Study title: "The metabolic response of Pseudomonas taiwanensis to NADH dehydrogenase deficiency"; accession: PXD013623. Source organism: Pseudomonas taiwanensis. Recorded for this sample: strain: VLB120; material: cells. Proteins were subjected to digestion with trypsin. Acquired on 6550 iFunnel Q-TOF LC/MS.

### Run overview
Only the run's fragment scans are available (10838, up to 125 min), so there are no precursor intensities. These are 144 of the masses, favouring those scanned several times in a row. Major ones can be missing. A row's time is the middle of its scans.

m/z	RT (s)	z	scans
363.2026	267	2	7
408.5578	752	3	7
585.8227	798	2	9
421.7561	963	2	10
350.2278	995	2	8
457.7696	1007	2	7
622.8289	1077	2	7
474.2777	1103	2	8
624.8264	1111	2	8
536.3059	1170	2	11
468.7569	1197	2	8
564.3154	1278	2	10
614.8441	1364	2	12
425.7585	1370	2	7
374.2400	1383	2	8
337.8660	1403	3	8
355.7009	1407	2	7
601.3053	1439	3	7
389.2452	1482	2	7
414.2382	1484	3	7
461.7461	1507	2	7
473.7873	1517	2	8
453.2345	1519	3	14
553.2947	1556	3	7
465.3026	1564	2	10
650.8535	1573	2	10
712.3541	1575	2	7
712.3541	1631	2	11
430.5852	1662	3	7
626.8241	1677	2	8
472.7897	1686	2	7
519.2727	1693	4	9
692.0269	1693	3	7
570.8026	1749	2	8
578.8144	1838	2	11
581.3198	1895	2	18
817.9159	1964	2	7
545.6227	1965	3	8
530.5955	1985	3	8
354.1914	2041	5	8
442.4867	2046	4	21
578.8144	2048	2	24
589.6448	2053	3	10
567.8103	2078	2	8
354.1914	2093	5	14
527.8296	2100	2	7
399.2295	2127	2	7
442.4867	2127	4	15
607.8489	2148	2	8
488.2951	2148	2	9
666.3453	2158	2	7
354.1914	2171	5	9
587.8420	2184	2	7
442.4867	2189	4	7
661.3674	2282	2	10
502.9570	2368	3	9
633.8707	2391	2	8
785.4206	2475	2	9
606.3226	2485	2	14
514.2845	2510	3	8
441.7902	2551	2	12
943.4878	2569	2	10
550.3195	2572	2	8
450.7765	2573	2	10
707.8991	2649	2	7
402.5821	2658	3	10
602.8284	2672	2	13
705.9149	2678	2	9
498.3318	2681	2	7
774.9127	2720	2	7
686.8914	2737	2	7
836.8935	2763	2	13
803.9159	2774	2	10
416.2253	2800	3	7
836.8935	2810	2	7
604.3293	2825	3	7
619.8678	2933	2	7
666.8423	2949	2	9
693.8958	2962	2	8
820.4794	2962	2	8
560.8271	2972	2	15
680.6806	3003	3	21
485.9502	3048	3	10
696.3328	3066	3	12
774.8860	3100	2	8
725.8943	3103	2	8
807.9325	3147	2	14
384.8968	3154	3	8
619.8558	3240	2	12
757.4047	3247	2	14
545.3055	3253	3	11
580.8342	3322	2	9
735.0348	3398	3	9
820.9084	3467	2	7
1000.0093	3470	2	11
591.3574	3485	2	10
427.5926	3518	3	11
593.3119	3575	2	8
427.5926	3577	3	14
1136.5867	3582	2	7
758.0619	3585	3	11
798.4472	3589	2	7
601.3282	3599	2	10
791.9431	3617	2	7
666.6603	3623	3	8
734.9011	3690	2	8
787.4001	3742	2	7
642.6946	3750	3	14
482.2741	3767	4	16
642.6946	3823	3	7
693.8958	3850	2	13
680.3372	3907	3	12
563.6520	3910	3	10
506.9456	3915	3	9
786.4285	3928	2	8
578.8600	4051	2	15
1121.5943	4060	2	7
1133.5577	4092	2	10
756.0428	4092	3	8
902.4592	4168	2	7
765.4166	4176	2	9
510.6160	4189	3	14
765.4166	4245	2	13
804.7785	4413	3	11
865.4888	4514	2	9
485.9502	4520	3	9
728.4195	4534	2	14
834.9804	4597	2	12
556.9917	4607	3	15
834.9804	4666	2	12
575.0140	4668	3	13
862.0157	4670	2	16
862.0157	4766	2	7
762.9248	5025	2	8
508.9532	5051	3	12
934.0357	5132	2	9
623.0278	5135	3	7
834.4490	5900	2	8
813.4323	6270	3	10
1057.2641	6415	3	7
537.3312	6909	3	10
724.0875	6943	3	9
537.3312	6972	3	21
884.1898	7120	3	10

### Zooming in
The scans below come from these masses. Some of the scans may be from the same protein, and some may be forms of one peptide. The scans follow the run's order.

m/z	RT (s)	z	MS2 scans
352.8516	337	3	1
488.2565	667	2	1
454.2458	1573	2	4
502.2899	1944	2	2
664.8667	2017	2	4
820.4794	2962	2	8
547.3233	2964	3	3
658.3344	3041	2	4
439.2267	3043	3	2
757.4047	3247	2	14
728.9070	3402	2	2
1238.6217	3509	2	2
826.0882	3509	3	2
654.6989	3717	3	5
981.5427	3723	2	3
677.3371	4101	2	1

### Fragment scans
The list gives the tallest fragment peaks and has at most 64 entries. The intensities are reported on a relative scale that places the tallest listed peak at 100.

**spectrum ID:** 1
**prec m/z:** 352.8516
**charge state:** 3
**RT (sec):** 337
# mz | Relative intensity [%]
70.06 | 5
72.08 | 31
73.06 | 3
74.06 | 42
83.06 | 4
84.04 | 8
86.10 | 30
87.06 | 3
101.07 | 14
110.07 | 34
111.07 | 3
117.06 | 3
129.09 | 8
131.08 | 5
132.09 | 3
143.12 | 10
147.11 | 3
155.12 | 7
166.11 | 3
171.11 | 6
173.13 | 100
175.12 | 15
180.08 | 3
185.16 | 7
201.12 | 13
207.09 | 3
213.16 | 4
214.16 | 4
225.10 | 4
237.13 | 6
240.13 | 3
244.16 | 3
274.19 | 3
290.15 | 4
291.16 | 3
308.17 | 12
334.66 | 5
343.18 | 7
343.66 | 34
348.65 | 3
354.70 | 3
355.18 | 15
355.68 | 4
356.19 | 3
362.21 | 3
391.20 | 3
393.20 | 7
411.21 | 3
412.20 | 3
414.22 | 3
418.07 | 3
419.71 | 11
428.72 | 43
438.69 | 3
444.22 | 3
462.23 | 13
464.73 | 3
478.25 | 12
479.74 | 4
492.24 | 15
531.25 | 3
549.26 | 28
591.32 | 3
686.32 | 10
Candidate peptides:
1. TVAVHSTADR	high
From: Biotin carboxylase (accC, A0ABR6VE93)
Peak identities: 173.13 is a2, 428.72 is y8^2, 74.06 is a1, 110.07 is Imm-H, 343.66 is y6^2, 72.08 is Imm-V, 549.26 is y5, 175.12 is y1, 201.12 is b2, 462.23 is y4, 478.25 is y9^2, 308.17 is int AVH, 419.71 is y8-18^2, 686.32 is y6, 143.12 is int VA-28, 393.20 is y7^2, 171.11 is int VA, 237.13 is int VH, 334.66 is y6-18^2, 225.10 is int HS, 444.22 is y4-18, 531.25 is y5-18, 207.09 is int HS-18, 244.16 is a3

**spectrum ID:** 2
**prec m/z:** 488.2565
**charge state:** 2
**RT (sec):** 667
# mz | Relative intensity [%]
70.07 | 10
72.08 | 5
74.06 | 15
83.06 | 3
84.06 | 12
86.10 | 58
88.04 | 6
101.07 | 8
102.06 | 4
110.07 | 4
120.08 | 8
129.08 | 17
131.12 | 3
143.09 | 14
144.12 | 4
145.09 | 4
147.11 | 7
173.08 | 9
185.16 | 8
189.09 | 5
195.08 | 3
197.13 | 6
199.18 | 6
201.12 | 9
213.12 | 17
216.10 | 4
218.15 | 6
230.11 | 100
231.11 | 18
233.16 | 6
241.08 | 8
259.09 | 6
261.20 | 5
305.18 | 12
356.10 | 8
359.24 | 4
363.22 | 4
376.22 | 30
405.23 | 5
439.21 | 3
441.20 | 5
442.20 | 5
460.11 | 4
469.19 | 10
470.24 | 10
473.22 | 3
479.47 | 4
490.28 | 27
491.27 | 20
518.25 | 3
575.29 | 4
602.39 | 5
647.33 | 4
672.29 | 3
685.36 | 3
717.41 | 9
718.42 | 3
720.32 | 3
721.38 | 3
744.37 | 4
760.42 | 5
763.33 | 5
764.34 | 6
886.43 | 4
Candidate peptides:
1. EEDLIASAK	fairly high
From: Biotin carboxylase (accC, A0ABR6VE93)
Peak identities: 230.11 is int ASA, 86.10 is Imm-L/I, 376.22 is y4, 305.18 is y3, 469.19 is b4-18, 717.41 is y7, 201.12 is y2-17, 241.08 is b2-18, 356.10 is b3-18, 147.11 is y1, 88.04 is Imm-D, 218.15 is y2, 259.09 is b2, 602.39 is y6, 102.06 is a1

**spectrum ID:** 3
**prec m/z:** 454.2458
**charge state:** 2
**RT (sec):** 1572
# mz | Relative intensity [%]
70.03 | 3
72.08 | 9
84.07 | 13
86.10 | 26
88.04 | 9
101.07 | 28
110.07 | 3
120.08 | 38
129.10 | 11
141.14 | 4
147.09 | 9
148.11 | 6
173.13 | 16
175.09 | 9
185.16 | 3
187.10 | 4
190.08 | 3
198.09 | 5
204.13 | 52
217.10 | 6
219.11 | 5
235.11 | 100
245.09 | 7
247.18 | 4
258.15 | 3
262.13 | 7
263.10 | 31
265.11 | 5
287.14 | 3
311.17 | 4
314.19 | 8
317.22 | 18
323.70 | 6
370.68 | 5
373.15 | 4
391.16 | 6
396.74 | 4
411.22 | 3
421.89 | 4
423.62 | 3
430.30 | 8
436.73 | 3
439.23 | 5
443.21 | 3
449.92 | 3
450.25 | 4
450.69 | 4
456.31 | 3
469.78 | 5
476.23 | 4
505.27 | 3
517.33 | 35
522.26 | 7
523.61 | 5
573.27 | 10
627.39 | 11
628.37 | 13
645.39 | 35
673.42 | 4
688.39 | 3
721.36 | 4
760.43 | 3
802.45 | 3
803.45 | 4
Candidate peptides:
1. DFQSIIGK	high
From: Tryptophan synthase beta chain (trpB, A0A7L9GIZ0)
Peak identities: 235.11 is a2, 204.13 is y2, 120.08 is Imm-F, 517.33 is y5, 645.39 is y6, 263.10 is b2, 101.07 is Imm-Q, 86.10 is Imm-L/I, 317.22 is y3, 628.37 is y6-17, 627.39 is y6-18, 129.10 is y1-18, 573.27 is b5-18, 88.04 is a1, 430.30 is y4, 314.19 is y6-18^2, 245.09 is b2-18, 391.16 is b3, 373.15 is b3-18, 396.74 is y7^2

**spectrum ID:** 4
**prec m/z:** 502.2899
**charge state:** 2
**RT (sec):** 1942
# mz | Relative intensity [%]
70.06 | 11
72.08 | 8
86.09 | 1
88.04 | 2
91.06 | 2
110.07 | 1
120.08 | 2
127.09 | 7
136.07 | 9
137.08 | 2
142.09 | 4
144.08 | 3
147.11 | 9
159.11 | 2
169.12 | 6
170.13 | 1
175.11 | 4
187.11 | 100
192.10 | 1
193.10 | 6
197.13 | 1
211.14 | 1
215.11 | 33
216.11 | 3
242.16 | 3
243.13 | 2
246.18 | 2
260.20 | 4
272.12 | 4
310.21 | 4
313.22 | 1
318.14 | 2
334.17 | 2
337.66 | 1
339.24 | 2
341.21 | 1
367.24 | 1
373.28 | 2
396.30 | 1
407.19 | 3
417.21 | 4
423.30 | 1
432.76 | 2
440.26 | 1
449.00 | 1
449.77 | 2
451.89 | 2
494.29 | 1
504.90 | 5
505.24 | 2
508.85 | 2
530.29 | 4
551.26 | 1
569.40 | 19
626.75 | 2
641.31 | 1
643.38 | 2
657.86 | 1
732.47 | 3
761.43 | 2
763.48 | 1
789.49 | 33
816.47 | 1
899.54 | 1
Candidate peptides:
1. DVGYPVIIK	high
From: Biotin carboxylase (accC, A0ABR6VE93)
Peak identities: 187.11 is a2, 215.11 is b2, 789.49 is y7, 569.40 is y5, 70.06 is Imm-P, 147.11 is y1, 136.07 is Imm-Y, 72.08 is Imm-V, 260.20 is y2, 310.21 is int PVI, 272.12 is b3, 417.21 is int VGYP, 732.47 is y6, 373.28 is y3, 88.04 is a1, 86.09 is Imm-L/I, 197.13 is int PV

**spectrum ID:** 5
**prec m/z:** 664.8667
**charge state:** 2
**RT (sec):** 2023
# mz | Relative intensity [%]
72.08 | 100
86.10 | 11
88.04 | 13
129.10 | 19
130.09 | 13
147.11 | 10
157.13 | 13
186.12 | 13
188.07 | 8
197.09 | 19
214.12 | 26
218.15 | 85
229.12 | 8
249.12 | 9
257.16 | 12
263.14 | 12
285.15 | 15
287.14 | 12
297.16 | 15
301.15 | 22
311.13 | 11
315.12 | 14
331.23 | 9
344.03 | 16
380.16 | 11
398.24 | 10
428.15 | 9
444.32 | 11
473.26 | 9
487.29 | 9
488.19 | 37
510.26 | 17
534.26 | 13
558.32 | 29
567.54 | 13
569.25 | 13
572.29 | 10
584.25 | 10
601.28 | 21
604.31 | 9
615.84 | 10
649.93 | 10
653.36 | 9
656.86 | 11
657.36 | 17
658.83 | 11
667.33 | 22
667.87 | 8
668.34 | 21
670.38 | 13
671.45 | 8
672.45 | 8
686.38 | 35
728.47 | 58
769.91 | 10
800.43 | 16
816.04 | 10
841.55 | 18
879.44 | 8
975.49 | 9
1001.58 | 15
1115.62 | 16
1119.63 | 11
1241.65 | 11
Candidate peptides:
1. VNNC(cam)IGQVLLAK	high
From: Tryptophan synthase beta chain (trpB, A0A7L9GIZ0)
Peak identities: 72.08 is Imm-V, 218.15 is y2, 728.47 is y7, 488.19 is b4, 558.32 is y10^2, 214.12 is b2, 601.28 is b5, 129.10 is y1-18, 197.09 is b2-17, 841.55 is y8, 1115.62 is y10, 1001.58 is y9, 186.12 is a2, 444.32 is y4, 311.13 is b3-17, 86.10 is Imm-L/I, 147.11 is y1, 398.24 is int IGQV, 584.25 is b5-17, 331.23 is y3, 671.45 is y6

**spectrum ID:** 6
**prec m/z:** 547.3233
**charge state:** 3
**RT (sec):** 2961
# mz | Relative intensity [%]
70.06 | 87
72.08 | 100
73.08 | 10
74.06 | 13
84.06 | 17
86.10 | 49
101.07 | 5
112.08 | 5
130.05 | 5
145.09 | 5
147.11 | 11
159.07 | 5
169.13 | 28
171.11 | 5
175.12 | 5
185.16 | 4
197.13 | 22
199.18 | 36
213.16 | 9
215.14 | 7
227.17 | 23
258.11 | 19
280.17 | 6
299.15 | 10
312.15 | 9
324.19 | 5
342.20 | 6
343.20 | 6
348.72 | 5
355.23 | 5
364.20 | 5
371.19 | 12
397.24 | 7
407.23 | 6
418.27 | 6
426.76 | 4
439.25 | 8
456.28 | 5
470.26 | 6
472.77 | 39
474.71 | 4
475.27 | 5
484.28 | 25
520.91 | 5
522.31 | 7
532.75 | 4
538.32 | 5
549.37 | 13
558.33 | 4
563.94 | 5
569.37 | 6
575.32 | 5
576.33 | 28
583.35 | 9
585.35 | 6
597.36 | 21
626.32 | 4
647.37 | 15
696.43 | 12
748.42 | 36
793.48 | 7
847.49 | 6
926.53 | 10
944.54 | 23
Candidate peptides:
1. LLGAEIVPVTAGTGTLK	high
From: Tryptophan synthase beta chain (trpB, A0A7L9GIZ0)
Peak identities: 72.08 is Imm-V, 70.06 is Imm-P, 86.10 is Imm-L/I, 472.77 is y10^2, 748.42 is y8, 199.18 is a2, 169.13 is int VP-28, 576.33 is y6, 484.28 is b5, 944.54 is y10, 197.13 is int VP, 597.36 is b6, 647.37 is y7, 74.06 is y1^2, 371.19 is int LGAE, 696.43 is b7, 147.11 is y1, 926.53 is y10-18, 213.16 is int IV, 215.14 is int TL, 522.31 is y11^2, 397.24 is int VPVT, 793.48 is b8, 418.27 is y4, 342.20 is int EIV, 847.49 is y9, 569.37 is a6, 456.28 is a5, 355.23 is b4, 171.11 is int LG, 324.19 is y7^2, 185.16 is int IV-28, 558.33 is y6-18

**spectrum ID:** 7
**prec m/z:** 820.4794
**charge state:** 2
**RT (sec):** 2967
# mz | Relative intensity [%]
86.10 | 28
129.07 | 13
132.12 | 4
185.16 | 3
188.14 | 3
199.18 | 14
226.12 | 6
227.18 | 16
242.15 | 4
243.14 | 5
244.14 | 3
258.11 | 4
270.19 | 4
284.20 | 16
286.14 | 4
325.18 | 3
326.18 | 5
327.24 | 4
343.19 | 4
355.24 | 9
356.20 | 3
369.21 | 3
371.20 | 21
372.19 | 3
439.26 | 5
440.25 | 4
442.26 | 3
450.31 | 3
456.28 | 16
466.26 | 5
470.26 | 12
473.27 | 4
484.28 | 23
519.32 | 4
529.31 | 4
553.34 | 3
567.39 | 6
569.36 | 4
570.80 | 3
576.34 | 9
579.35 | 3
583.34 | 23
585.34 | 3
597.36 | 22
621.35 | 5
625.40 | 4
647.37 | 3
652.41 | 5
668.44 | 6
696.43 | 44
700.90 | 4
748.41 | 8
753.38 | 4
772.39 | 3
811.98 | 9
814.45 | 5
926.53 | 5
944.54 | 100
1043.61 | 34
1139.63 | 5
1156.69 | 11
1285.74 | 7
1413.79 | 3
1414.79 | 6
Same neutral mass as scan 6, in a different charge state and at about the same time. The peaks in common include that scan's b4, b5, b6, b7, y6, y7, y8 and y10.
Candidate peptides:
1. LLGAEIVPVTAGTGTLK	high
From: Tryptophan synthase beta chain (trpB, A0A7L9GIZ0)
Peak identities: 944.54 is y10, 696.43 is b7, 1043.61 is y11, 86.10 is Imm-L/I, 484.28 is b5, 597.36 is b6, 371.20 is int LGAE, 227.18 is b2, 284.20 is b3, 456.28 is a5, 199.18 is a2, 129.07 is int GA, 1156.69 is y12, 811.98 is p-17^2, 576.34 is y6, 355.24 is b4, 748.41 is y8, 1285.74 is y13, 668.44 is a7, 926.53 is y10-18, 439.26 is int EIVP, 243.14 is int EI, 466.26 is b5-18, 327.24 is a4, 519.32 is y5, 569.36 is a6, 242.15 is int LGA, 258.11 is int GAE, 369.21 is int PVTA, 1413.79 is y15, 579.35 is b6-18, 647.37 is y7

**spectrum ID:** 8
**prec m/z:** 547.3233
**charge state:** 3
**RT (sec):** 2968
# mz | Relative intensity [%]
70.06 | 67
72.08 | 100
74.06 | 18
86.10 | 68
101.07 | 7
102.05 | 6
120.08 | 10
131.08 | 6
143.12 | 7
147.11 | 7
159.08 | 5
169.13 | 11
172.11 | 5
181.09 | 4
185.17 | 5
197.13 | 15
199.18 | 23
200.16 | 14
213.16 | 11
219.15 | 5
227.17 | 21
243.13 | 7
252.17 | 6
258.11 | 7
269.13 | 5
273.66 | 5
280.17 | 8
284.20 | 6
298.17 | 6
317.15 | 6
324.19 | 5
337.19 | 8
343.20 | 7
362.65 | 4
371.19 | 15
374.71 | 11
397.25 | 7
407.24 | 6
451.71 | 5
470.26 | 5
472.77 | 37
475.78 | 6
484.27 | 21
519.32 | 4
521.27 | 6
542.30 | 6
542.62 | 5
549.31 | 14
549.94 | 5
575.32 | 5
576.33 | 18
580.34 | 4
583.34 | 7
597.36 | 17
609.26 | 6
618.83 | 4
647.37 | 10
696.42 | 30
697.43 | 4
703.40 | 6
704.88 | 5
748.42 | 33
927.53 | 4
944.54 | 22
Same precursor as scan 6 and at about the same time. The peaks in common include scan 6's y1, y1^2, y6, y7, y7^2, y8, y10 and y10^2.
Candidate peptides:
1. LLGAEIVPVTAGTGTLK	high
From: Tryptophan synthase beta chain (trpB, A0A7L9GIZ0)
Peak identities: 72.08 is Imm-V, 86.10 is Imm-L/I, 70.06 is Imm-P, 472.77 is y10^2, 748.42 is y8, 696.42 is b7, 199.18 is a2, 944.54 is y10, 484.27 is b5, 227.17 is b2, 576.33 is y6, 74.06 is y1^2, 597.36 is b6, 371.19 is int LGAE, 197.13 is int VP, 213.16 is int IV, 374.71 is y8^2, 169.13 is int VP-28, 647.37 is y7, 258.11 is int GAE, 147.11 is y1, 284.20 is b3, 102.05 is Imm-E, 131.08 is int GT-28, 185.17 is int IV-28, 324.19 is y7^2, 159.08 is int GT, 519.32 is y5

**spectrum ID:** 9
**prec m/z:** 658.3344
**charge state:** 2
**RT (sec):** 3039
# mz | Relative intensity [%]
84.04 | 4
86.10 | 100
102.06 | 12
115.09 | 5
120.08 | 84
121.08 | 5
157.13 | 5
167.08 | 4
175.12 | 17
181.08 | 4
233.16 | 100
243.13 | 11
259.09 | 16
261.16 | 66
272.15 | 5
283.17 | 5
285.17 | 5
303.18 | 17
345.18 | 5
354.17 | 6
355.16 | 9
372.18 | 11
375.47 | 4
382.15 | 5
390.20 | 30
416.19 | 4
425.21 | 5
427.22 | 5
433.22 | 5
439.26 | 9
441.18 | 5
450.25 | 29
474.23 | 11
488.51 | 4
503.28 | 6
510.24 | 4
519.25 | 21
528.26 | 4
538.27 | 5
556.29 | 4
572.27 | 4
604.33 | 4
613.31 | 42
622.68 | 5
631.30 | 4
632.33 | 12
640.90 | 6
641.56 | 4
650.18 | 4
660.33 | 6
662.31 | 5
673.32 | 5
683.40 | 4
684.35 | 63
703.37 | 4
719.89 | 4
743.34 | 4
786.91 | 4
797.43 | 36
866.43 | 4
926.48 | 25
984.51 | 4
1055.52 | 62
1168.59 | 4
Candidate peptides:
1. FLEELAYFQR	high
From: Tryptophan synthase beta chain (trpB, A0A7L9GIZ0)
Peak identities: 86.10 is Imm-L/I, 233.16 is a2, 120.08 is Imm-F, 261.16 is b2, 684.35 is y5, 1055.52 is y8, 613.31 is y4, 797.43 is y6, 390.20 is b3, 450.25 is y3, 926.48 is y7, 519.25 is b4, 175.12 is y1, 303.18 is y2, 259.09 is int EE, 632.33 is b5, 243.13 is int LE, 372.18 is int LEE, 354.17 is int LEE-18, 121.08 is Imm-F iso1, 285.17 is y2-18, 433.22 is y3-17, 1168.59 is y9, 84.04 is Imm-E-18, 703.37 is b6, 604.33 is a5, 866.43 is b7, 528.26 is y8^2, 510.24 is int AYFQ

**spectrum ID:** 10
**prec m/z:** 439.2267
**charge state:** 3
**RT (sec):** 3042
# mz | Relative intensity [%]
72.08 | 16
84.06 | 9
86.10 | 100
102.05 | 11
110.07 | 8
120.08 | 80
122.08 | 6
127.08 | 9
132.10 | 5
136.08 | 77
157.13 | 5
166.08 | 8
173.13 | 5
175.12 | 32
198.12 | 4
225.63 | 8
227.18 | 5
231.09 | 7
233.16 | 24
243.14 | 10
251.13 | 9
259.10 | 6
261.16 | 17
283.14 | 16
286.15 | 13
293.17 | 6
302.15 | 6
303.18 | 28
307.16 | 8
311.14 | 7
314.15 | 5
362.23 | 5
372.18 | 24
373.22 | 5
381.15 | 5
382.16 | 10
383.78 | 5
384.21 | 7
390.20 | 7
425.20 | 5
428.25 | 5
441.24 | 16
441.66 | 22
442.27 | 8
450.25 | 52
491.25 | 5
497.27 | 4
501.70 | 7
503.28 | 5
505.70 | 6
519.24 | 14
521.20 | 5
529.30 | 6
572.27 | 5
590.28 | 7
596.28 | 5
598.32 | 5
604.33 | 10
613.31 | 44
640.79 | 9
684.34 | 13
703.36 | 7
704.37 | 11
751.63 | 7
Same neutral mass as scan 9, in a different charge state and at about the same time. Shared peaks include that scan's b3, b4, b6, y1, y2, y3, y4 and y5.
Candidate peptides:
1. FLEELAYFQR	high
From: Tryptophan synthase beta chain (trpB, A0A7L9GIZ0)
Peak identities: 86.10 is Imm-L/I, 120.08 is Imm-F, 136.08 is Imm-Y, 450.25 is y3, 613.31 is y4, 175.12 is y1, 303.18 is y2, 372.18 is int LEE, 233.16 is a2, 261.16 is b2, 283.14 is int YF-28, 519.24 is b4, 286.15 is y2-17, 684.34 is y5, 102.05 is Imm-E, 243.14 is int LE, 225.63 is y3^2, 307.16 is y4^2, 703.36 is b6, 390.20 is b3, 311.14 is int YF, 596.28 is y4-17, 491.25 is a4

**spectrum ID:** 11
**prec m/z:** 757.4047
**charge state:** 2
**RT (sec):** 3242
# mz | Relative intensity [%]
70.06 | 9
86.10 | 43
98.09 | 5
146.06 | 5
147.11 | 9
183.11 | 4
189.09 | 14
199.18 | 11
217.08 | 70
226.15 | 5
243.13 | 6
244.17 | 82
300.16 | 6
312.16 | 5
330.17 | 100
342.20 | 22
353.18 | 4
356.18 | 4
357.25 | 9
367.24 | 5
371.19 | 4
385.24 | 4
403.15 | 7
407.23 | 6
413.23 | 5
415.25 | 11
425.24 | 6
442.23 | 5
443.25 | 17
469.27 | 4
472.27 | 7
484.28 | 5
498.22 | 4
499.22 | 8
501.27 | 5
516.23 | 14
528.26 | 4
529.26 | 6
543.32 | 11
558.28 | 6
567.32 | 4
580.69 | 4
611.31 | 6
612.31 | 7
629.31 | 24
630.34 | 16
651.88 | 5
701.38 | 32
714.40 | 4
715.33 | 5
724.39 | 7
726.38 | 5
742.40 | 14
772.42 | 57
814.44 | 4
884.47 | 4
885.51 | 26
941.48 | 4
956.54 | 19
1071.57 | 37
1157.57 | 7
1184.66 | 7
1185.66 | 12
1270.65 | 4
Candidate peptides:
1. SELIDAIAASADIPK	high
From: DNA-binding protein HU-beta (hupB, A0ABR6V8H9)
Peak identities: 330.17 is b3, 244.17 is y2, 217.08 is b2, 772.42 is y8, 1071.57 is y11, 701.38 is y7, 885.51 is y9, 629.31 is b6, 342.20 is int LID, 956.54 is y10, 443.25 is b4, 630.34 is y6, 189.09 is a2, 742.40 is b7, 415.25 is a4, 543.32 is y5, 70.06 is Imm-P, 147.11 is y1, 357.25 is y3, 472.27 is y4, 1157.57 is b12, 724.39 is b7-18, 1184.66 is y12, 425.24 is b4-18, 558.28 is b5, 611.31 is b6-18, 300.16 is int IDA, 312.16 is b3-18, 226.15 is y2-18, 884.47 is b9, 714.40 is a7, 1270.65 is b13

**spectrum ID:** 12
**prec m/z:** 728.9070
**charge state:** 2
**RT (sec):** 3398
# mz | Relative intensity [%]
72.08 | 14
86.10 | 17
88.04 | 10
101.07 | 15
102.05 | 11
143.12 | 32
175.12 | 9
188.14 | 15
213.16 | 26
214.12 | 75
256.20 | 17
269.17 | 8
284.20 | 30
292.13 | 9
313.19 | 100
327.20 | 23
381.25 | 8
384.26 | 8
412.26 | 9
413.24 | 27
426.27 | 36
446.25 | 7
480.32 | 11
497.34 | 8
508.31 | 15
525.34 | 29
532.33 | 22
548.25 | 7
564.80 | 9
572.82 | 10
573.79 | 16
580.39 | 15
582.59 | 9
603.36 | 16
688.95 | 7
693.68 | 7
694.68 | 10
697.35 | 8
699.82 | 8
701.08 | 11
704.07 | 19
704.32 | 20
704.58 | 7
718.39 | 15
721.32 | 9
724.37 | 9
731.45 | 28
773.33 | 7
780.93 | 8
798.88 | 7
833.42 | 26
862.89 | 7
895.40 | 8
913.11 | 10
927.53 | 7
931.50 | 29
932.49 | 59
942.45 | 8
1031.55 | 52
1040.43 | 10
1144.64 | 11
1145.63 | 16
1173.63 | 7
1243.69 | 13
Candidate peptides:
1. VNVLVVDDAPFIR	high
From: Response regulator (HU747_10100, A0ABR6V614)
Peak identities: 313.19 is b3, 214.12 is b2, 932.49 is y8, 1031.55 is y9, 426.27 is b4, 525.34 is b5, 833.42 is y7, 213.16 is int VL, 327.20 is int NVL, 532.33 is y4, 86.10 is Imm-L/I, 603.36 is y5, 718.39 is y6, 508.31 is b5-17, 72.08 is Imm-V, 1144.64 is y10, 572.82 is y10^2, 88.04 is Imm-D, 175.12 is y1, 497.34 is a5

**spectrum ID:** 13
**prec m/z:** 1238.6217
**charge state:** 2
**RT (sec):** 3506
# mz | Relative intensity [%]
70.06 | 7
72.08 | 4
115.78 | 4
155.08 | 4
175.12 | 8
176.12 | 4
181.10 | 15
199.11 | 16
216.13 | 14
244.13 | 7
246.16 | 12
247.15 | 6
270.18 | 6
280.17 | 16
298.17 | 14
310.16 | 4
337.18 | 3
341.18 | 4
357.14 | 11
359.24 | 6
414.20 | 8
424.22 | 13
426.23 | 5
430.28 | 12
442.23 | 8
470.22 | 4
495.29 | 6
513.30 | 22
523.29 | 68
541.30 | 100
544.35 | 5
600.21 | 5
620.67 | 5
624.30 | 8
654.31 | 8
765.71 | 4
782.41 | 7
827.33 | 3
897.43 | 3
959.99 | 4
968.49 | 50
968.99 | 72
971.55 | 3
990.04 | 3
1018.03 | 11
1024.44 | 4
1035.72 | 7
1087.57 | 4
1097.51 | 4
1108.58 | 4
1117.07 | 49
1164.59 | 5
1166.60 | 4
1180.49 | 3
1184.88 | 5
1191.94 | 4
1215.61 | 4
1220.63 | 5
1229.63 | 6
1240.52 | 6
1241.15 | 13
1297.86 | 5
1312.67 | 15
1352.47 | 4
Candidate peptides:
1. SGVPTVPGSDGPLPEDEEVALAIAR	high
From: Biotin carboxylase (accC, A0ABR6VE93)
Peak identities: 541.30 is b6, 968.99 is y19^2 iso1, 523.29 is b6-18, 968.49 is y19^2, 1117.07 is y22^2, 513.30 is a6, 280.17 is int VPT-18, 199.11 is int PT, 1312.67 is y12, 181.10 is int PT-18, 298.17 is int VPT, 216.13 is a3, 424.22 is b5-18, 430.28 is y4, 246.16 is y2, 1018.03 is y20^2, 175.12 is y1, 442.23 is b5, 782.41 is b9, 70.06 is Imm-P, 244.13 is b3, 1229.63 is p-18^2, 359.24 is y3, 1164.59 is b13, 959.99 is y19-17^2, 1108.58 is y22-17^2, 155.08 is int PG, 72.08 is Imm-V, 341.18 is b4, 1215.61 is y11, 1166.60 is y23^2, 971.55 is y9, 897.43 is b10

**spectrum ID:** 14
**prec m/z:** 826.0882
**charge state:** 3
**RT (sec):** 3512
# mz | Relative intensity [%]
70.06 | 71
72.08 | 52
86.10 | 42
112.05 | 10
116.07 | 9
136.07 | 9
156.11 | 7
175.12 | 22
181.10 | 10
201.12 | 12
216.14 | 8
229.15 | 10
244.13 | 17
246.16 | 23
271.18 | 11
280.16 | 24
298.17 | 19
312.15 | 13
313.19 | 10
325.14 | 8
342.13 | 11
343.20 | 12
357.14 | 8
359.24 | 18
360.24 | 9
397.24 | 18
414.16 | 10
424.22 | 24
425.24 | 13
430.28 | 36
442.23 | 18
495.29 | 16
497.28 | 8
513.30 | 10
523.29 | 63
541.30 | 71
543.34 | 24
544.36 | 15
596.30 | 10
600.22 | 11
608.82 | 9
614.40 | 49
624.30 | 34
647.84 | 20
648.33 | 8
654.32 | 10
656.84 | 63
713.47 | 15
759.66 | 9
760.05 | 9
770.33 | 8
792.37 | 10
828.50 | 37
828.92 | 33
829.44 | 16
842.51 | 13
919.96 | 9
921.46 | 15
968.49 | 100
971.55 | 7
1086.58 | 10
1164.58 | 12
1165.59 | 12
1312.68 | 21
Same neutral mass as scan 13, at another charge and at about the same time. Shared peaks include scan 13's b13, y1, y2, y3, y4, y9, y12 and y19^2.
Candidate peptides:
1. SGVPTVPGSDGPLPEDEEVALAIAR	high
From: Biotin carboxylase (accC, A0ABR6VE93)
Peak identities: 968.49 is y19^2, 70.06 is Imm-P, 541.30 is b6, 523.29 is b6-18, 656.84 is y12^2, 72.08 is Imm-V, 614.40 is y6, 86.10 is Imm-L/I, 430.28 is y4, 424.22 is b5-18, 280.16 is int VPT-18, 246.16 is y2, 175.12 is y1, 1312.68 is y12, 647.84 is y12-18^2, 298.17 is int VPT, 359.24 is y3, 397.24 is int VPTV, 442.23 is b5, 244.13 is b3, 713.47 is y7, 842.51 is y8, 201.12 is int TV, 1165.59 is b13 iso1, 1164.58 is b13, 342.13 is int PED, 513.30 is a6, 414.16 is int PGSDG, 1086.58 is y10, 919.96 is y18^2, 216.14 is a3, 648.33 is y12-17^2, 357.14 is int PGSD, 971.55 is y9

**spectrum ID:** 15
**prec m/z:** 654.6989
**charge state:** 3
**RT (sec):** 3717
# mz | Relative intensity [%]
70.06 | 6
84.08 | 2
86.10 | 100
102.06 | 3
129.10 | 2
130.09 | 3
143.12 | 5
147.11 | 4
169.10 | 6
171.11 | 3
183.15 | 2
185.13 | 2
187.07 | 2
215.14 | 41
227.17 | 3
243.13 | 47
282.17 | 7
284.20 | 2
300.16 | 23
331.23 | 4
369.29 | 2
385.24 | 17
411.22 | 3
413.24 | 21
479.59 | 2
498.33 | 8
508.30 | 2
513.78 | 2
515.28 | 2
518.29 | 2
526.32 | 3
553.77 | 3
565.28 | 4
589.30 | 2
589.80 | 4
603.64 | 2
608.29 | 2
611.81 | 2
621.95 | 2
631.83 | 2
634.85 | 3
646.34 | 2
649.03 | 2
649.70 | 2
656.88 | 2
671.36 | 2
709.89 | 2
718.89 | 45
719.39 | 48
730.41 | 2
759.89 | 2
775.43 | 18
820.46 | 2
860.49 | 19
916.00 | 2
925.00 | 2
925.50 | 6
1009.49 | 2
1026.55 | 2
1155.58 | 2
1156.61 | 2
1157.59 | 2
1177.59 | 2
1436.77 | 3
Candidate peptides:
1. LEGIIPALESSHALAEAIK	high
From: Tryptophan synthase beta chain (trpB, A0A7L9GIZ0)
Peak identities: 86.10 is Imm-L/I, 719.39 is y14^2 iso1, 243.13 is b2, 718.89 is y14^2, 215.14 is a2, 300.16 is b3, 413.24 is b4, 860.49 is y17^2, 775.43 is y15^2, 385.24 is a4, 498.33 is a5, 70.06 is Imm-P, 169.10 is int PA, 143.12 is int GI-28, 147.11 is y1, 331.23 is y3, 411.22 is int PALE, 634.85 is y12^2, 1436.77 is y14, 102.06 is Imm-E, 171.11 is int GI, 227.17 is int II, 526.32 is b5, 709.89 is y14-18^2, 129.10 is y1-18, 925.00 is y18^2, 84.08 is Imm-K-17, 916.00 is y18-18^2, 187.07 is int EG, 284.20 is int GII, 1026.55 is y10, 513.78 is y10^2, 649.03 is p-17^3, 1155.58 is y11

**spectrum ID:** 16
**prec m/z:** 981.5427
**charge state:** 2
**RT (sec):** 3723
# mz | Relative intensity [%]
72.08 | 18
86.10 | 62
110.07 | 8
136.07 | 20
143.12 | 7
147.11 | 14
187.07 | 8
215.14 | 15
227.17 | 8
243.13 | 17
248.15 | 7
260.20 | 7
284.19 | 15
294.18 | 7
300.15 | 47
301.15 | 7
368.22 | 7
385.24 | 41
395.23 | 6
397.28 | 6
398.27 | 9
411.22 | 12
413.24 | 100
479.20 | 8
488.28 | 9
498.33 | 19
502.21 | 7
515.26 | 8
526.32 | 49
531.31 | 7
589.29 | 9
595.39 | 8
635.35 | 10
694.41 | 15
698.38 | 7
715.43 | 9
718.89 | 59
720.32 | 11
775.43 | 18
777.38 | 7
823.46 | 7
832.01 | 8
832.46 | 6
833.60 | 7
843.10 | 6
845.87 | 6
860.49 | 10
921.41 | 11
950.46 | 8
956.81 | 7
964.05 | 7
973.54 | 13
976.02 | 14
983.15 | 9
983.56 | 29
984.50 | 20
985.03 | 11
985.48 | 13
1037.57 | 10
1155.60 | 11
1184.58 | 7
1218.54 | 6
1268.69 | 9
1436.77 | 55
Same neutral mass as scan 15, at another charge and at about the same time. The peaks in common include that scan's b4, b5, y1, y11, y14, y14^2, y15^2 and y17^2.
Candidate peptides:
1. LEGIIPALESSHALAEAIK	high
From: Tryptophan synthase beta chain (trpB, A0A7L9GIZ0)
Peak identities: 413.24 is b4, 86.10 is Imm-L/I, 718.89 is y14^2, 1436.77 is y14, 526.32 is b5, 300.15 is b3, 385.24 is a4, 498.33 is a5, 775.43 is y15^2, 243.13 is b2, 215.14 is a2, 694.41 is b7, 284.19 is int GII, 147.11 is y1, 411.22 is int PALE, 1155.60 is y11, 860.49 is y17^2, 715.43 is y7, 1268.69 is y12, 187.07 is int EG, 110.07 is Imm-H, 823.46 is y16-17^2, 531.31 is y5, 260.20 is y2, 395.23 is b4-18

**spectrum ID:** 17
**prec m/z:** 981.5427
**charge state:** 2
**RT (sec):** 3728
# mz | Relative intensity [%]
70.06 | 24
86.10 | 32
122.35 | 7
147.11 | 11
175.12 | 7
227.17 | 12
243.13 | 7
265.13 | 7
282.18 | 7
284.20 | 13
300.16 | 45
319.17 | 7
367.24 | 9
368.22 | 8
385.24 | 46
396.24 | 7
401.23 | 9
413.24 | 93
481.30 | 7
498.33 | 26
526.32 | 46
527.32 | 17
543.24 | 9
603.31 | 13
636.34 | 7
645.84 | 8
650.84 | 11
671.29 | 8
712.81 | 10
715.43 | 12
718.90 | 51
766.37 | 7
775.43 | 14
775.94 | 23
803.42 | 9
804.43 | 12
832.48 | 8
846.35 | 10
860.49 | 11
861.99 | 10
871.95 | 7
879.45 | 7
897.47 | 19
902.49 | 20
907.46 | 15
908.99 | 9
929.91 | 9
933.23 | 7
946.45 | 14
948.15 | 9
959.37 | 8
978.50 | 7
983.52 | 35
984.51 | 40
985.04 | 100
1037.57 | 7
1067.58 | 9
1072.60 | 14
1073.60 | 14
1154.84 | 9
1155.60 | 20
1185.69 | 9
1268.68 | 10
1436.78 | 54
The same precursor as scan 16 and at about the same time. Shared peaks include that scan's y1, y7, y11, y12, y14, y14^2, y15^2 and y17^2.
Candidate peptides:
1. LEGIIPALESSHALAEAIK	fairly high
From: Tryptophan synthase beta chain (trpB, A0A7L9GIZ0)
Peak identities: 413.24 is b4, 1436.78 is y14, 718.90 is y14^2, 526.32 is b5, 385.24 is a4, 300.16 is b3, 86.10 is Imm-L/I, 498.33 is a5, 70.06 is Imm-P, 775.94 is y15^2 iso1, 1155.60 is y11, 775.43 is y15^2, 284.20 is int GII, 715.43 is y7, 147.11 is y1, 650.84 is b13-18^2, 860.49 is y17^2, 1268.68 is y12, 243.13 is b2, 282.18 is int IPA

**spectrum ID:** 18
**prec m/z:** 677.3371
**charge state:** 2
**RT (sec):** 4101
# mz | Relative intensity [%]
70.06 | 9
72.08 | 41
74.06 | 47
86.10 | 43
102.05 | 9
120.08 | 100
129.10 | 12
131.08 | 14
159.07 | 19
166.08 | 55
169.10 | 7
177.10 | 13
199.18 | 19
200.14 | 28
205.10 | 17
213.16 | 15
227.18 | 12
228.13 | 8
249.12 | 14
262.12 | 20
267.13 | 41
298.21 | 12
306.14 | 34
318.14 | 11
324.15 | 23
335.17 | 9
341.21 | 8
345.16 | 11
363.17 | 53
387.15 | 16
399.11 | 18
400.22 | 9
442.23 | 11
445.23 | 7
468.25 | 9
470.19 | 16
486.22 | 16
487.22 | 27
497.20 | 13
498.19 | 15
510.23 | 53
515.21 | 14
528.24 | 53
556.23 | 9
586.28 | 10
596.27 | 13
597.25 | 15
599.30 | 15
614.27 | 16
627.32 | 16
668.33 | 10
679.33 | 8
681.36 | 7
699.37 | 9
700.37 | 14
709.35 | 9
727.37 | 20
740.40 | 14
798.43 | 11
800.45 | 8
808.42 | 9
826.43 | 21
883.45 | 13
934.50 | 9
Candidate peptides:
1. QGDDVVLVGFGTF	high
From: DNA-binding protein HU-beta (hupB, A0ABR6V8H9)
Peak identities: 120.08 is Imm-F, 166.08 is y1, 510.23 is y5-18, 528.24 is y5, 363.17 is int GFGT, 74.06 is Imm-T, 86.10 is Imm-L/I, 267.13 is y2, 72.08 is Imm-V, 306.14 is y3-18, 487.22 is a5, 324.15 is y3, 826.43 is b8, 262.12 is int GFG, 727.37 is b7, 159.07 is int GT, 399.11 is b4-17, 205.10 is int GF, 614.27 is b6, 387.15 is int GDDV, 627.32 is y6, 597.25 is b6-17, 213.16 is int VL, 498.19 is b5-17, 515.21 is b5, 249.12 is y2-18, 131.08 is int GT-28, 740.40 is y7, 497.20 is b5-18, 596.27 is b6-18, 883.45 is b9, 177.10 is int GF-28, 798.43 is a8, 668.33 is p-18^2, 586.28 is a6, 808.42 is b8-18, 709.35 is b7-18

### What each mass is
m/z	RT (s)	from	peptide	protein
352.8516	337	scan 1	TVAVHSTADR	accC
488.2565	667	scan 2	EEDLIASAK	accC
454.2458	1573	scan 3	DFQSIIGK	trpB
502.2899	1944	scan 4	DVGYPVIIK	accC
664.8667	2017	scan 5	VNNC(cam)IGQVLLAK	trpB
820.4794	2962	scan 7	LLGAEIVPVTAGTGTLK	trpB
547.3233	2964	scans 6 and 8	LLGAEIVPVTAGTGTLK	trpB
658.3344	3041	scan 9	FLEELAYFQR	trpB
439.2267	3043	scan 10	FLEELAYFQR	trpB
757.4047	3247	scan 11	SELIDAIAASADIPK	hupB
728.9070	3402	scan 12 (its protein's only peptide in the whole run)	VNVLVVDDAPFIR	Response regulator (A0ABR6V614) (rests on one peptide)
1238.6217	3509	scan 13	SGVPTVPGSDGPLPEDEEVALAIAR	accC
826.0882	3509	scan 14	SGVPTVPGSDGPLPEDEEVALAIAR	accC
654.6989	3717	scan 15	LEGIIPALESSHALAEAIK	trpB
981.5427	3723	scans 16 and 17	LEGIIPALESSHALAEAIK	trpB
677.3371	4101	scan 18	QGDDVVLVGFGTF	hupB

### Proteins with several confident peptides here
- Scans 1, 2, 4, 13 and 14: 4 peptides of Biotin carboxylase (accC, A0ABR6VE93). These scans cover residues 31-40, 129-162 and 178-186 of its 451 residues.
- Scans 3, 5, 6, 7, 8, 9, 10, 15, 16 and 17: 5 peptides of Tryptophan synthase beta chain (trpB, A0A7L9GIZ0). These scans cover residues 48-57, 96-107, 159-175, 211-218 and 350-368 of its 405 residues.
- Scans 11 and 18: 2 peptides of DNA-binding protein HU-beta (hupB, A0ABR6V8H9). These scans cover residues 4-18 and 38-50 of its 90 residues.